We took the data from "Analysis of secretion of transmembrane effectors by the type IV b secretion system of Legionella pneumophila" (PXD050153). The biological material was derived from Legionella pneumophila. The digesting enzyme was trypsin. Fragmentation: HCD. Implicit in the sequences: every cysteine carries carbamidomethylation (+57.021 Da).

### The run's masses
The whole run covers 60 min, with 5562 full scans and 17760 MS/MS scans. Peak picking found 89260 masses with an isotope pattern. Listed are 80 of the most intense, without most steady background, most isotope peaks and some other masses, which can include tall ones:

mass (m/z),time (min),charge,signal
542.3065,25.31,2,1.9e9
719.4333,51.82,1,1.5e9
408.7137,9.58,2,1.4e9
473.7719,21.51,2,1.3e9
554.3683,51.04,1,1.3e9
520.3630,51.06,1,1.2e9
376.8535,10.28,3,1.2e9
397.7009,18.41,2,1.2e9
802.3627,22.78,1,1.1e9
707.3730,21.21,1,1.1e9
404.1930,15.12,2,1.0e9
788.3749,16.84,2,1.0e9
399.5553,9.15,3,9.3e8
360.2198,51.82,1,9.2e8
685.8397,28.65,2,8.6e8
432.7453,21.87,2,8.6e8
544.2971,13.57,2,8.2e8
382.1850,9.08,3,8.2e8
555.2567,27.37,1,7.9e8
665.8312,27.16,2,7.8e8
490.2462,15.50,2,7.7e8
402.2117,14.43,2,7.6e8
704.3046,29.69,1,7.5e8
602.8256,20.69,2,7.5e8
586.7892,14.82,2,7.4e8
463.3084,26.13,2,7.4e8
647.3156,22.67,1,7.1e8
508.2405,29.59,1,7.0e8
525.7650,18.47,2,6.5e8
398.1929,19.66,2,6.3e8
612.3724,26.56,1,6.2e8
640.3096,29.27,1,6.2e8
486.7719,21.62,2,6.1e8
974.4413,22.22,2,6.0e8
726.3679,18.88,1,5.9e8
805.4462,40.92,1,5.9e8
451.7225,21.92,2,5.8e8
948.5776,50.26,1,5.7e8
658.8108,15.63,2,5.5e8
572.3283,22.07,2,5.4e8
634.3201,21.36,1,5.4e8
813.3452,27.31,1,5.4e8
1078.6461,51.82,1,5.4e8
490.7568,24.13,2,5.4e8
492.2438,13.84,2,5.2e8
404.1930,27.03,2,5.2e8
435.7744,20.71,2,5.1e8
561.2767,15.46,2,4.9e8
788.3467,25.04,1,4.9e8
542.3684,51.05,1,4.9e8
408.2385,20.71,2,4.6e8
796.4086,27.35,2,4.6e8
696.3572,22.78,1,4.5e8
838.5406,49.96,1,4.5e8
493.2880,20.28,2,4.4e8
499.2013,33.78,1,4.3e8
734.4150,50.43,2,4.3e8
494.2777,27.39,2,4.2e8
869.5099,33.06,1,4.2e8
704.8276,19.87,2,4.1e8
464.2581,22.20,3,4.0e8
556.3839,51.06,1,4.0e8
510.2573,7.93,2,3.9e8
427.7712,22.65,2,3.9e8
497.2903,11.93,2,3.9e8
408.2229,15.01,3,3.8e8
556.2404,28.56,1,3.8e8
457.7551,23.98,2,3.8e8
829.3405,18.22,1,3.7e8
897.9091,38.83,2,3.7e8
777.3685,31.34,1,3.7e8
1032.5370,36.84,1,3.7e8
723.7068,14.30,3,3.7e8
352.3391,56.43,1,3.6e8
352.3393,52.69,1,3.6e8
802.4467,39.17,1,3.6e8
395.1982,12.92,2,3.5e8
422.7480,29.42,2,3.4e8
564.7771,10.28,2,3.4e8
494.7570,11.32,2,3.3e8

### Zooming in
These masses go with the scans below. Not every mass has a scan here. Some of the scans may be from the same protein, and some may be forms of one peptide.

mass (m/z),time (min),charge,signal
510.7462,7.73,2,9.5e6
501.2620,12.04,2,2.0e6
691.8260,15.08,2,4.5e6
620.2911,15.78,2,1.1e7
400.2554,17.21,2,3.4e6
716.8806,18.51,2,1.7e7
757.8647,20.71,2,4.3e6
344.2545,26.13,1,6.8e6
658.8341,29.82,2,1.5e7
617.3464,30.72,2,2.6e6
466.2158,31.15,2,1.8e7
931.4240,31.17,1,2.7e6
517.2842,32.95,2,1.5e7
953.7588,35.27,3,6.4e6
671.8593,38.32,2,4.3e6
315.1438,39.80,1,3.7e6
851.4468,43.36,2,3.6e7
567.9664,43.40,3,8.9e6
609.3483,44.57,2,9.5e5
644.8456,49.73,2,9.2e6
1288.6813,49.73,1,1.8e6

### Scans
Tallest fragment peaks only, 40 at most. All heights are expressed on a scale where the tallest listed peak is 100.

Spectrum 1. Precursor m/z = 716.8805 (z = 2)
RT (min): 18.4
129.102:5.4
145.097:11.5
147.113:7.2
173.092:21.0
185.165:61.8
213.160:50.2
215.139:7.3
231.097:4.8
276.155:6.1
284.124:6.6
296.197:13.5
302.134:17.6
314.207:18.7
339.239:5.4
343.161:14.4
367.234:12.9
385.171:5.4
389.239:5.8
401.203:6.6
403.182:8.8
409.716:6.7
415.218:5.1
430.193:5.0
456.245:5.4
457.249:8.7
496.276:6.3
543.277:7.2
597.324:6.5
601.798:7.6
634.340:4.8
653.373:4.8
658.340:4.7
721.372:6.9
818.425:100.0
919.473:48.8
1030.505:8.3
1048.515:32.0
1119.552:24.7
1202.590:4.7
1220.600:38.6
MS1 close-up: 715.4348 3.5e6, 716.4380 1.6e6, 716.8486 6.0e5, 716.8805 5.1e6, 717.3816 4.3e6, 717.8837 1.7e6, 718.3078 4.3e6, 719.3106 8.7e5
Annotated peaks:
* 147.113 = y1
* 276.155 = y2
* 389.239 = y3
* 634.340 = y6
* 721.372 = y7
* 818.425 = y8
* 409.716 = y8 2+
* 919.473 = y9
* 1048.515 = y10
* 1119.552 = y11
* 1220.600 = y12
* 213.160 = b2
* 314.207 = b3
* 129.102 = y1-H2O
* 401.203 = y8-NH3 2+
* 1030.505 = y10-H2O
* 1202.590 = y12-H2O
* 601.798 = y12-H2O 2+
* 658.340 = y13-H2O 2+
* 296.197 = b3-H2O
* 367.234 = b4-H2O
* 496.276 = b5-H2O
* 597.324 = b6-H2O
* 185.165 = a2
* 145.097 = internal-TA-CO
* 173.092 = internal-TA
* 215.139 = internal-LT
* 231.097 = internal-ET
* 284.124 = internal-TAE-H2O
* 302.134 = internal-TAE
* 403.182 = internal-TAET
* 415.218 = internal-LTAE
* 430.193 = internal-PSSSA
* 543.277 = internal-PSSSAI
Potential peptides:
- VLTAETPSSSAIEK [high]

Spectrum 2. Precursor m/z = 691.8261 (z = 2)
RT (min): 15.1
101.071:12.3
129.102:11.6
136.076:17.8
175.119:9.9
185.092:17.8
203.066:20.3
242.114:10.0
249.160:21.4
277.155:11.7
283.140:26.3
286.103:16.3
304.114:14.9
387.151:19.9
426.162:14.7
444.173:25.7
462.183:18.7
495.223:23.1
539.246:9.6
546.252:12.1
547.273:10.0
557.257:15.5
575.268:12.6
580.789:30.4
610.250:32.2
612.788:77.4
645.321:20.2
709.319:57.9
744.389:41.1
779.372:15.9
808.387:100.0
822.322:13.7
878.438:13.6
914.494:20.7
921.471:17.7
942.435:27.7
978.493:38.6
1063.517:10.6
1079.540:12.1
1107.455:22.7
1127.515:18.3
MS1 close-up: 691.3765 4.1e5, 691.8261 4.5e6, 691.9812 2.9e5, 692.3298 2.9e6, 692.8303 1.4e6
Annotated peaks:
* 175.119 = y1
* 779.372 = y6
* 942.435 = y7
* 1127.515 = y9
* 612.788 = y10 2+
* 878.438 = y7-CH4SO
* 1063.517 = y9-CH4SO
* 580.789 = y10-CH4SO 2+
* 101.071 = immonium Q
* 136.076 = immonium Y
Potential peptides:
- ASPGQYNEM(+15.99)LTR [fairly high]

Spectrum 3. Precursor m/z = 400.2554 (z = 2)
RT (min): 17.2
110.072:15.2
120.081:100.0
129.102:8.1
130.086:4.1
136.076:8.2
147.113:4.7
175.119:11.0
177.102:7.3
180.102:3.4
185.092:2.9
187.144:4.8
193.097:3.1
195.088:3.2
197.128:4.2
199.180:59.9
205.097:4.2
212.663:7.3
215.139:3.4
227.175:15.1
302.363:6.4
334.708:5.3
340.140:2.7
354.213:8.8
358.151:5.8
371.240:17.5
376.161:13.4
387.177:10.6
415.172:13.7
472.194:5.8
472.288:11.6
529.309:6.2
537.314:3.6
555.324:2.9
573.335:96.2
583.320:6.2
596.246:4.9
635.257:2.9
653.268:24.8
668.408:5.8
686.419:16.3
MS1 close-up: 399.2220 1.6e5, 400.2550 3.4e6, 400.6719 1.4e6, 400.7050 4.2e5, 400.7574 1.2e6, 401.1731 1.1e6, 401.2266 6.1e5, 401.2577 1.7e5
Annotated peaks:
* 175.119 = y1
* 371.240 = y3
* 472.288 = y4
* 573.335 = y5
* 686.419 = y6
* 227.175 = b2
* 354.213 = y3-NH3
* 555.324 = y5-H2O
* 668.408 = y6-H2O
* 334.708 = y6-H2O 2+
* 199.180 = a2
* 187.144 = internal-LT-CO
* 197.128 = internal-PV
* 215.139 = internal-LT
Potential peptides:
- LLTTPVR [fairly high]

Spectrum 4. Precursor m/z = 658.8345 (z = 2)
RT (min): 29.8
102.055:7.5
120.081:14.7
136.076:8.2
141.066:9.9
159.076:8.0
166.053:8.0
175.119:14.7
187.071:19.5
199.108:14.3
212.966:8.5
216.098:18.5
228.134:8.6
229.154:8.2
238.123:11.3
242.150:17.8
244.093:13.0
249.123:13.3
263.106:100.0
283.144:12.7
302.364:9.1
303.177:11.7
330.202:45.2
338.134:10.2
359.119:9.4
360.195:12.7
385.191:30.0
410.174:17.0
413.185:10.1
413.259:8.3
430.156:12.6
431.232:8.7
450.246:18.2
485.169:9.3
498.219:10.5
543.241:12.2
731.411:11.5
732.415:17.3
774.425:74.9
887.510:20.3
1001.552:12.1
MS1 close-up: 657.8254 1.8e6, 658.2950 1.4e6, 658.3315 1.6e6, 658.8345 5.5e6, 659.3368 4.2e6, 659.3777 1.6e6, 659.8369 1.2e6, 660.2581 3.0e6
Annotated peaks:
* 175.119 = y1
* 303.177 = y2
* 450.246 = y3
* 774.425 = y6
* 887.510 = y7
* 1001.552 = y8
* 187.071 = b2
* 430.156 = b4
* 543.241 = b5
* 159.076 = a2
* 359.119 = internal-DEN
* 102.055 = immonium E
* 120.081 = immonium F
Potential peptides:
- ADENLNPLFQR [high]

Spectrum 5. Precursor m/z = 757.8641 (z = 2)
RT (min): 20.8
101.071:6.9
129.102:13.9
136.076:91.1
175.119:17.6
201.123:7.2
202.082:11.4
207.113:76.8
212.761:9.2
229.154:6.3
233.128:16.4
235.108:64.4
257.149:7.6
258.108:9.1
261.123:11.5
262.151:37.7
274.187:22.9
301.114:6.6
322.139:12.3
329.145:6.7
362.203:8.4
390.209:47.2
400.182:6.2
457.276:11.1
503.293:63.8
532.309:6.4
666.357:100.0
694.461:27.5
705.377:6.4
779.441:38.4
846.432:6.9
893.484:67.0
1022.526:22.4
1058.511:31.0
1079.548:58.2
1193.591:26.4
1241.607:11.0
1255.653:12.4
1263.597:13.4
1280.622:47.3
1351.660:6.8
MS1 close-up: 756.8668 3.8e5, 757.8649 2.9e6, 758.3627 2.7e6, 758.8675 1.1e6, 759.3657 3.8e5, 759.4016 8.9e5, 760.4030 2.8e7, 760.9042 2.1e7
Annotated peaks:
* 175.119 = y1
* 262.151 = y2
* 390.209 = y3
* 503.293 = y4
* 666.357 = y5
* 779.441 = y6
* 893.484 = y7
* 1022.526 = y8
* 1079.548 = y9
* 1193.591 = y10
* 1280.622 = y11
* 1351.660 = y12
* 235.108 = b2
* 322.139 = b3
* 1263.597 = y11-NH3
* 207.113 = a2
* 202.082 = internal-SN
* 301.114 = internal-NGE
* 101.071 = immonium Q
* 136.076 = immonium Y
Potential peptides:
- YASNGENLYLQSR [high]

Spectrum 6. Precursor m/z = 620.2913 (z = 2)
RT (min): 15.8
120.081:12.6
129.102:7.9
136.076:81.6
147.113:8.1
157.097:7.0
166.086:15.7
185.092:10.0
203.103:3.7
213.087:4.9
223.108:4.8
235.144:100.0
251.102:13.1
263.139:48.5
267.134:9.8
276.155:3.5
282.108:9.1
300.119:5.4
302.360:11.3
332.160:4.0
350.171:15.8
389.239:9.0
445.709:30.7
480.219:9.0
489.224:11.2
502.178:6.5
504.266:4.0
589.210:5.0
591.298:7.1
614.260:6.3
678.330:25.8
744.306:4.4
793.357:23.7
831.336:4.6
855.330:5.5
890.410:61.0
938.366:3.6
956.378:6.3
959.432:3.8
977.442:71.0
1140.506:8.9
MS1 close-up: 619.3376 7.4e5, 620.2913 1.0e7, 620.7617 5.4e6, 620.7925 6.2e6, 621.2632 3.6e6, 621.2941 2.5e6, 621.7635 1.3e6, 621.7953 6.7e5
Annotated peaks:
* 147.113 = y1
* 276.155 = y2
* 389.239 = y3
* 504.266 = y4
* 591.298 = y5
* 678.330 = y6
* 793.357 = y7
* 890.410 = y8
* 445.709 = y8 2+
* 977.442 = y9
* 489.224 = y9 2+
* 1140.506 = y10
* 263.139 = b2
* 350.171 = b3
* 129.102 = y1-H2O
* 959.432 = y9-H2O
* 480.219 = y9-H2O 2+
* 332.160 = b3-H2O
* 235.144 = a2
* 157.097 = internal-SP-CO
* 185.092 = internal-SP
* 213.087 = internal-PD
* 223.108 = internal-YS-CO
* 251.102 = internal-YS
* 282.108 = internal-SPD-H2O
* 300.119 = internal-SPD
* 502.178 = internal-PDSSD
* 136.076 = immonium Y
Potential peptides:
- VYSPDSSDLEK [high]

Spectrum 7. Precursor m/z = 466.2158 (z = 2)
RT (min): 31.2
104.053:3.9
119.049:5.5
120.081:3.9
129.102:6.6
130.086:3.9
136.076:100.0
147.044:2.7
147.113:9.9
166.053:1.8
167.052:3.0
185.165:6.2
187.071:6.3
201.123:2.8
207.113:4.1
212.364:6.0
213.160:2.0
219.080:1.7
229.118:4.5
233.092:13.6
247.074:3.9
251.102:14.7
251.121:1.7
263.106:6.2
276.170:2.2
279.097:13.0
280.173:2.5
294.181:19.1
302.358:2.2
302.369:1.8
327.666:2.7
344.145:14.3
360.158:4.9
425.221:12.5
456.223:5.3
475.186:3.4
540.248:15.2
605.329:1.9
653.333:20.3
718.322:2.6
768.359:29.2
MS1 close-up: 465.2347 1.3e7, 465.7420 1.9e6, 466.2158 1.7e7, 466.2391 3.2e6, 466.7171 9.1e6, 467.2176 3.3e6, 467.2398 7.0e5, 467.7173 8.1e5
Annotated peaks:
* 147.113 = y1
* 294.181 = y2
* 425.221 = y3
* 540.248 = y4
* 653.333 = y5
* 768.359 = y6
* 279.097 = b2
* 129.102 = y1-H2O
* 130.086 = y1-NH3
* 276.170 = y2-H2O
* 251.102 = a2
* 201.123 = internal-DI-CO
* 219.080 = internal-DM-CO
* 229.118 = internal-DI
* 247.074 = internal-DM
* 344.145 = internal-DID
* 360.158 = internal-IDM
* 475.186 = internal-DIDM
* 104.053 = immonium M
* 120.081 = immonium F
* 136.076 = immonium Y
Potential peptides:
- YDIDMFK [high]

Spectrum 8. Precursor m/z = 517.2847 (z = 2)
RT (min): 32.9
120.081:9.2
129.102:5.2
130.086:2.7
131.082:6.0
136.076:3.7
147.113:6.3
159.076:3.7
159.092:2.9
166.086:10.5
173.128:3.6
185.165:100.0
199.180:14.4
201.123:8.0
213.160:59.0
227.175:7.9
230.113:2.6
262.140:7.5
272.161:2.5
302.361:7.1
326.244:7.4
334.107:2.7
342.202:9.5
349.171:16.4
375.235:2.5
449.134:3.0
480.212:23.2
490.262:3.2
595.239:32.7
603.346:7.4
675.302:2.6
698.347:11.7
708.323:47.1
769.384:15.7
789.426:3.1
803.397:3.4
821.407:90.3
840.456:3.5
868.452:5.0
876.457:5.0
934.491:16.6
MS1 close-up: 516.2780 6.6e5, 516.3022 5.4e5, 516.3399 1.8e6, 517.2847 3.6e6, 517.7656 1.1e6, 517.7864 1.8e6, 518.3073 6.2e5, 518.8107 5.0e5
Annotated peaks:
* 147.113 = y1
* 262.140 = y2
* 349.171 = y3
* 480.212 = y4
* 595.239 = y5
* 708.323 = y6
* 821.407 = y7
* 934.491 = y8
* 213.160 = b2
* 326.244 = b3
* 129.102 = y1-H2O
* 130.086 = y1-NH3
* 803.397 = y7-H2O
* 185.165 = a2
* 199.180 = internal-LL-CO
* 227.175 = internal-LL
* 334.107 = internal-DMS
* 342.202 = internal-LLD
* 449.134 = internal-DMSD
Potential peptides:
- VLLLDMSDK [high]

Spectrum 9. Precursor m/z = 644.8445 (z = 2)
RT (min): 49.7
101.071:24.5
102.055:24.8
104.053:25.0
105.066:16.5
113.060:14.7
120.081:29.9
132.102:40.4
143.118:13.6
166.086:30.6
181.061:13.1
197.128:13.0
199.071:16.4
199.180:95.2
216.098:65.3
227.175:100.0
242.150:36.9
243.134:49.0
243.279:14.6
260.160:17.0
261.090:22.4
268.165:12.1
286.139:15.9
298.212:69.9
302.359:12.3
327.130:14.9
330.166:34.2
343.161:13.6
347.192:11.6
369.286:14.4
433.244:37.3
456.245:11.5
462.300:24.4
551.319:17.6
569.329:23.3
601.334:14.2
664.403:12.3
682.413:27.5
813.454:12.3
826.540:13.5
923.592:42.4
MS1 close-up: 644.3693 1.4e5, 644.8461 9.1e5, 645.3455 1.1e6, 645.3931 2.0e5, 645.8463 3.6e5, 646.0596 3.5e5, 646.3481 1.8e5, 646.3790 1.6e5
Annotated peaks:
* 132.102 = y1
* 260.160 = y2
* 347.192 = y3
* 227.175 = b2
* 298.212 = b3
* 569.329 = b6
* 682.413 = b7
* 813.454 = b8
* 242.150 = y2-H2O
* 243.134 = y2-NH3
* 330.166 = y3-NH3
* 551.319 = b6-H2O
* 664.403 = b7-H2O
* 199.180 = a2
* 216.098 = internal-SQ
* 261.090 = internal-ME
* 286.139 = internal-GDL
* 343.161 = internal-AVGD
* 101.071 = immonium Q
* 102.055 = immonium E
* 104.053 = immonium M
Potential peptides:
- LLAVGDLMESQL [high]

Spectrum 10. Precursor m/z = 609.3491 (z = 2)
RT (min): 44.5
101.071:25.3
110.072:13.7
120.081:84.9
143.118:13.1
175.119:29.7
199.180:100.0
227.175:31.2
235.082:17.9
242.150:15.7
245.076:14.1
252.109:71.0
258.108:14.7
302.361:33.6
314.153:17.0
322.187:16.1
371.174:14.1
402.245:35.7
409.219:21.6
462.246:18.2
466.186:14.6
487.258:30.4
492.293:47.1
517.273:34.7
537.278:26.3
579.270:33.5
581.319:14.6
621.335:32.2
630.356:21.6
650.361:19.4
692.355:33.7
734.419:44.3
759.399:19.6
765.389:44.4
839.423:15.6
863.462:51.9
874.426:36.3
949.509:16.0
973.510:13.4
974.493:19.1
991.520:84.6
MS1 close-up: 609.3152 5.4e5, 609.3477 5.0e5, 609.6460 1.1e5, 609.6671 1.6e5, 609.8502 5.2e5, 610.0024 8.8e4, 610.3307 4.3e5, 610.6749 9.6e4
Annotated peaks:
* 175.119 = y1
* 322.187 = y2
* 492.293 = y4
* 621.335 = y5
* 734.419 = y6
* 863.462 = y7
* 991.520 = y8
* 227.175 = b2
* 973.510 = y8-H2O
* 974.493 = y8-NH3
* 487.258 = y8-H2O 2+
* 199.180 = a2
* 242.150 = internal-IQ
* 258.108 = internal-QE
* 101.071 = immonium Q
* 120.081 = immonium F
Potential peptides:
- IIQELEGLFR [high]
Likely interfering peptide: HAPCIIFIDEIDAVGR [z=3] - y4 402.245, b4 466.186, y5 517.273, b5 579.270, y6 630.356, b6 692.355, y7 759.399, b7 839.423, y8 874.426

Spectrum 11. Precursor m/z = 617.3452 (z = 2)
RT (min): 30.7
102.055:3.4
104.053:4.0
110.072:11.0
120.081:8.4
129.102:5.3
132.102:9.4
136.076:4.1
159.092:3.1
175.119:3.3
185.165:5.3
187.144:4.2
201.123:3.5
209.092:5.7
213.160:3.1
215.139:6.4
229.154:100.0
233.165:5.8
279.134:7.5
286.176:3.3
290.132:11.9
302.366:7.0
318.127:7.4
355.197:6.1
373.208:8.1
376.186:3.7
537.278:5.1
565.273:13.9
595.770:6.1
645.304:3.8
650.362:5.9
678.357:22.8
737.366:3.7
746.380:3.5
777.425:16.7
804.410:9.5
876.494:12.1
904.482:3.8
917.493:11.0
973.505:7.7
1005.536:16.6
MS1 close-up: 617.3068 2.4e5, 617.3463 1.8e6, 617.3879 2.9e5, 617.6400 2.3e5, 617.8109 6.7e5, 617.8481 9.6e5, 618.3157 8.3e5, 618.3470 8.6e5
Annotated peaks:
* 132.102 = y1
* 229.154 = y2
* 565.273 = b5
* 678.357 = b6
* 777.425 = b7
* 876.494 = b8
* 1005.536 = b9
* 537.278 = a5
* 650.362 = a6
* 185.165 = internal-IV-CO
* 213.160 = internal-IV
* 102.055 = immonium E
* 110.072 = immonium H
Potential peptides:
- LANEHIVVEPL [high]

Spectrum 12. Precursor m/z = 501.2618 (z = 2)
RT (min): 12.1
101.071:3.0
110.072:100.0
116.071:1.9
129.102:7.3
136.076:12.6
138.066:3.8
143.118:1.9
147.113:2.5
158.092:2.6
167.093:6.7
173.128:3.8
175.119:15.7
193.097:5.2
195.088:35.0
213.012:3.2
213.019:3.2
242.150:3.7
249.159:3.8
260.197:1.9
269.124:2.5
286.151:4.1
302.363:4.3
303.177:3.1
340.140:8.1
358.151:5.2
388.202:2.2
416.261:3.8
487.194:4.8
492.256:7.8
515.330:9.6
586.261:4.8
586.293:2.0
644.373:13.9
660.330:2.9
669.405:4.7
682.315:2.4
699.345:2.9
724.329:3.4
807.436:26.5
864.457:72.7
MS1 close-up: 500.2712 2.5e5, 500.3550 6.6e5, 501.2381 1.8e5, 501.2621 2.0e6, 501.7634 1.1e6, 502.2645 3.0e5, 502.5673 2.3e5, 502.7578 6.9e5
Annotated peaks:
* 175.119 = y1
* 303.177 = y2
* 416.261 = y3
* 515.330 = y4
* 644.373 = y5
* 807.436 = y6
* 864.457 = y7
* 195.088 = b2
* 358.151 = b3
* 487.194 = b4
* 586.261 = b5
* 699.345 = b6
* 158.092 = y1-NH3
* 286.151 = y2-NH3
* 340.140 = b3-H2O
* 167.093 = a2
* 492.256 = precursor-H2O 2+
* 242.150 = internal-IQ
* 101.071 = immonium Q
* 110.072 = immonium H
* 136.076 = immonium Y
Potential peptides:
- HGYEVIQR [high]

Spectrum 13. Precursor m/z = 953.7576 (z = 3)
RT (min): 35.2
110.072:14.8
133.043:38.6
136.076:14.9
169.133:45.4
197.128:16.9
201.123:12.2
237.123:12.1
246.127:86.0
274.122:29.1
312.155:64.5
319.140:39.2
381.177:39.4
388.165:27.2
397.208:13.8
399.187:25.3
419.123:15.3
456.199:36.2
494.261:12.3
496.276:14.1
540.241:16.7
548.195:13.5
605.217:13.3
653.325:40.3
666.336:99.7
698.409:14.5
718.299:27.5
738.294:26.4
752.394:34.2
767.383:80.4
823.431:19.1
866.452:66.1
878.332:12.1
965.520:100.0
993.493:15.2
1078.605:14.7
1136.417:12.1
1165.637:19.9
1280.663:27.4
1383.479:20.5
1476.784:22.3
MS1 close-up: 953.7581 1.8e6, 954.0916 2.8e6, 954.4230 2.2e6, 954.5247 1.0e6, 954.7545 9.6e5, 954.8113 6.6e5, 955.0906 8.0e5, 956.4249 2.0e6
Annotated peaks:
* 319.140 = y2
* 456.199 = y3
* 666.336 = y5
* 767.383 = y6
* 866.452 = y7
* 965.520 = y8
* 1078.605 = y9
* 1165.637 = y10
* 1280.663 = y11
* 1476.784 = y13
* 274.122 = b2
* 388.165 = b3
* 548.195 = b4
* 605.217 = b5
* 718.299 = b6
* 878.332 = b7
* 1136.417 = b9
* 1383.479 = b11
* 133.043 = a1
* 246.127 = a2
* 169.133 = internal-PV-CO
* 197.128 = internal-PV
* 201.123 = internal-SI
* 312.155 = internal-PVD
* 399.187 = internal-PVDS
* 419.123 = internal-CEE
* 110.072 = immonium H
* 136.076 = immonium Y
Potential peptides:
- CINCGLCEESCPVDSIVVTPIHHY [high]

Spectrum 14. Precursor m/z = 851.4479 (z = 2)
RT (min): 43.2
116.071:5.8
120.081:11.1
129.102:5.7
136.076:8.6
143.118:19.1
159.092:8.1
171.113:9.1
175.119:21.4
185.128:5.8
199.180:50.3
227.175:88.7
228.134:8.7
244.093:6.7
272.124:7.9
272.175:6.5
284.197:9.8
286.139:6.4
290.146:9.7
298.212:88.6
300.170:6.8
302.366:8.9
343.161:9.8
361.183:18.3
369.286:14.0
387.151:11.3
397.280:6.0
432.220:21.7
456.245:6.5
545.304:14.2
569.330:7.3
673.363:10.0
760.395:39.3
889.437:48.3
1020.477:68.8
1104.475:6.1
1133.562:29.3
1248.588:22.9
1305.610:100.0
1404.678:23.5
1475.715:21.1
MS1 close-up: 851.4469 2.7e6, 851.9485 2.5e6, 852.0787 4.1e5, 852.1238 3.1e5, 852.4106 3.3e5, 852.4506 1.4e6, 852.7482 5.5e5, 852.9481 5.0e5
Relative to scan 9, this peptide measures about 413.21 Da heavier. Shared peaks include that scan's b2, b3 and b6. Moved by the same mass: scan 9's y1 to 545.304 (y5 here), y2 to 673.363 (y6 here), y3 to 760.395 (y7 here).
Annotated peaks:
* 175.119 = y1
* 290.146 = y2
* 361.183 = y3
* 432.220 = y4
* 545.304 = y5
* 673.363 = y6
* 760.395 = y7
* 889.437 = y8
* 1020.477 = y9
* 1133.562 = y10
* 1248.588 = y11
* 1305.610 = y12
* 1404.678 = y13
* 1475.715 = y14
* 227.175 = b2
* 298.212 = b3
* 397.280 = b4
* 569.330 = b6
* 199.180 = a2
* 369.286 = a4
* 143.118 = internal-AV-CO
* 171.113 = internal-AV
* 185.128 = internal-LA
* 228.134 = internal-AVG
* 272.124 = internal-VGD
* 284.197 = internal-LAV
* 286.139 = internal-GDL
* 343.161 = internal-AVGD
Potential peptides:
- LLAVGDLMESQLAADR [high]

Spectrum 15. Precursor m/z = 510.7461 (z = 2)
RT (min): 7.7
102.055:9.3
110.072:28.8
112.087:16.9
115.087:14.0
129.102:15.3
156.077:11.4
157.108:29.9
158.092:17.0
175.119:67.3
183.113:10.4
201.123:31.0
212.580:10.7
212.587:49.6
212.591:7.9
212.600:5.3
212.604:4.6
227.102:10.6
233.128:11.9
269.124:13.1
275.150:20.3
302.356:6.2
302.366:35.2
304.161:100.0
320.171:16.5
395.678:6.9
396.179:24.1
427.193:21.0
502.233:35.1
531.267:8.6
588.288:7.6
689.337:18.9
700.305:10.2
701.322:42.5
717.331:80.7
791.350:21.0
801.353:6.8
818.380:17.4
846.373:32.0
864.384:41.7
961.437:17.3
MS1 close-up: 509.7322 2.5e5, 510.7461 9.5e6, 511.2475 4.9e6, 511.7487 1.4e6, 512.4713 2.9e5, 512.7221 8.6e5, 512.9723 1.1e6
Annotated peaks:
* 175.119 = y1
* 304.161 = y2
* 701.322 = y6
* 864.384 = y7
* 320.171 = b2
* 531.267 = b4
* 588.288 = b5
* 717.331 = b6
* 846.373 = b7
* 157.108 = y1-H2O
* 158.092 = y1-NH3
* 700.305 = b6-NH3
* 689.337 = a6
* 818.380 = a7
* 502.233 = precursor-NH3 2+
* 269.124 = internal-PNG
* 102.055 = immonium E
* 112.087 = immonium R-NH3
Potential peptides:
- RYPNGEER [high]

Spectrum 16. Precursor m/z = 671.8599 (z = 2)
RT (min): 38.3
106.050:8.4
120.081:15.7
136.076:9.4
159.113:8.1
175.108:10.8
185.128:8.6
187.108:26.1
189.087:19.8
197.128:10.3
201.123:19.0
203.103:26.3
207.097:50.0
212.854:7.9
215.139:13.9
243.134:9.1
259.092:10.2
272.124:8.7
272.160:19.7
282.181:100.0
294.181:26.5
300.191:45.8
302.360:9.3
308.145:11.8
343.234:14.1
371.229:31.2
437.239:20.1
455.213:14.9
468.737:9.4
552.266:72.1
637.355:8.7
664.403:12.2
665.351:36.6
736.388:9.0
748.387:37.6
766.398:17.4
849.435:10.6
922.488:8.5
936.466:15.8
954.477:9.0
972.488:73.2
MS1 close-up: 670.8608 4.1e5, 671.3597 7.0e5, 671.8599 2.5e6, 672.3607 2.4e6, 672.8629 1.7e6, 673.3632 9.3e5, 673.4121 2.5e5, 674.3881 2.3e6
Annotated peaks:
* 106.050 = y1
* 207.097 = y2
* 308.145 = y3
* 972.488 = y9
* 187.108 = b2
* 300.191 = b3
* 371.229 = b4
* 664.403 = b7
* 922.488 = b9
* 189.087 = y2-H2O
* 954.477 = y9-H2O
* 282.181 = b3-H2O
* 159.113 = a2
* 343.234 = a4
* 175.108 = internal-TT-CO
* 185.128 = internal-IA
* 197.128 = internal-PV
* 201.123 = internal-SI
* 203.103 = internal-TT
* 215.139 = internal-IT
* 243.134 = internal-VE(+14.02)
* 259.092 = internal-E(+14.02)D
* 272.160 = internal-SIA
* 294.181 = internal-PPV
* 437.239 = internal-PPVE(+14.02)
* 455.213 = internal-PVE(+14.02)D
* 552.266 = internal-PPVE(+14.02)D
* 665.351 = internal-PPVE(+14.02)DI
Potential peptides:
- VSIAPPVE(+14.02)DITTS [medium]
- VSIAPPVED(+14.02)ITTS [very low]
The peaks do not settle the modification site.

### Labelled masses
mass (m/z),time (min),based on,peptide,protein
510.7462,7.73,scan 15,RYPNGEER,nuoI
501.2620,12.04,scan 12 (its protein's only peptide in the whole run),HGYEVIQR,ABC transporter permease (A0A130CWG9) (rests on one peptide)
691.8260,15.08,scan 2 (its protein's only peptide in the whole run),ASPGQYNEM(+15.99)LTR,Lpg1106 family Dot/Icm T4SS effector (A0AAN5T2B1) (rests on one peptide)
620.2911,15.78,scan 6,VYSPDSSDLEK,VWA domain-containing protein (A0AAN5PF72)
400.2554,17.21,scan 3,LLTTPVR,minC
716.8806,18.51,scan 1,VLTAETPSSSAIEK,VWA domain-containing protein (A0AAN5PF72)
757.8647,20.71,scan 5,YASNGENLYLQSR,Outer membrane protein assembly factor BamC (A0A129F7K4)
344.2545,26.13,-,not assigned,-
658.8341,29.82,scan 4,ADENLNPLFQR,VWA domain-containing protein (A0AAN5PF72)
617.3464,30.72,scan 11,LANEHIVVEPL,minC
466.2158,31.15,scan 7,YDIDMFK,nuoI
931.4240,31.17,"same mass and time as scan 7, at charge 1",YDIDMFK,nuoI
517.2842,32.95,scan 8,VLLLDMSDK,VWA domain-containing protein (A0AAN5PF72)
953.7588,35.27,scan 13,CINCGLCEESCPVDSIVVTPIHHY,nuoI
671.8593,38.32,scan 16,VSIAPPVE(+14.02)DITTS (site uncertain),Outer membrane protein assembly factor BamC (A0A129F7K4)
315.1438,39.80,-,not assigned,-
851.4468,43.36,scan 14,LLAVGDLMESQLAADR,nuoI
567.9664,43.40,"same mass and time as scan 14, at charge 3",LLAVGDLMESQLAADR,nuoI
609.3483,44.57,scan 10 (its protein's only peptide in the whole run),IIQELEGLFR,aceE (rests on one peptide)
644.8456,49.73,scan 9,LLAVGDLMESQL,nuoI
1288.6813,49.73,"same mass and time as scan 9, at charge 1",LLAVGDLMESQL,nuoI

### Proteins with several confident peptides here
- Scans 1, 4, 6 and 8: 4 peptides of VWA domain-containing protein (JBJ86_04025, A0AAN5PF72). These scans cover residues 95-103, 197-210, 228-238 and 249-259 of its 310 residues.
- Scans 3 and 11: 2 peptides of Probable septum site-determining protein MinC (minC, A0AAN5PHK2). These scans cover residues 135-141 and 226-236 of its 236 residues.
- Scans 5 and 16: 2 peptides of Outer membrane protein assembly factor BamC (NCTC12000_02457, A0A129F7K4). These scans cover residues 21-33 and 64-76 of its 76 residues.
- Scans 7, 9, 13, 14 and 15: 5 peptides of NADH-quinone oxidoreductase subunit I (nuoI, Q5ZRU6). These scans cover residues 59-66, 99-129 and 144-159 of its 166 residues.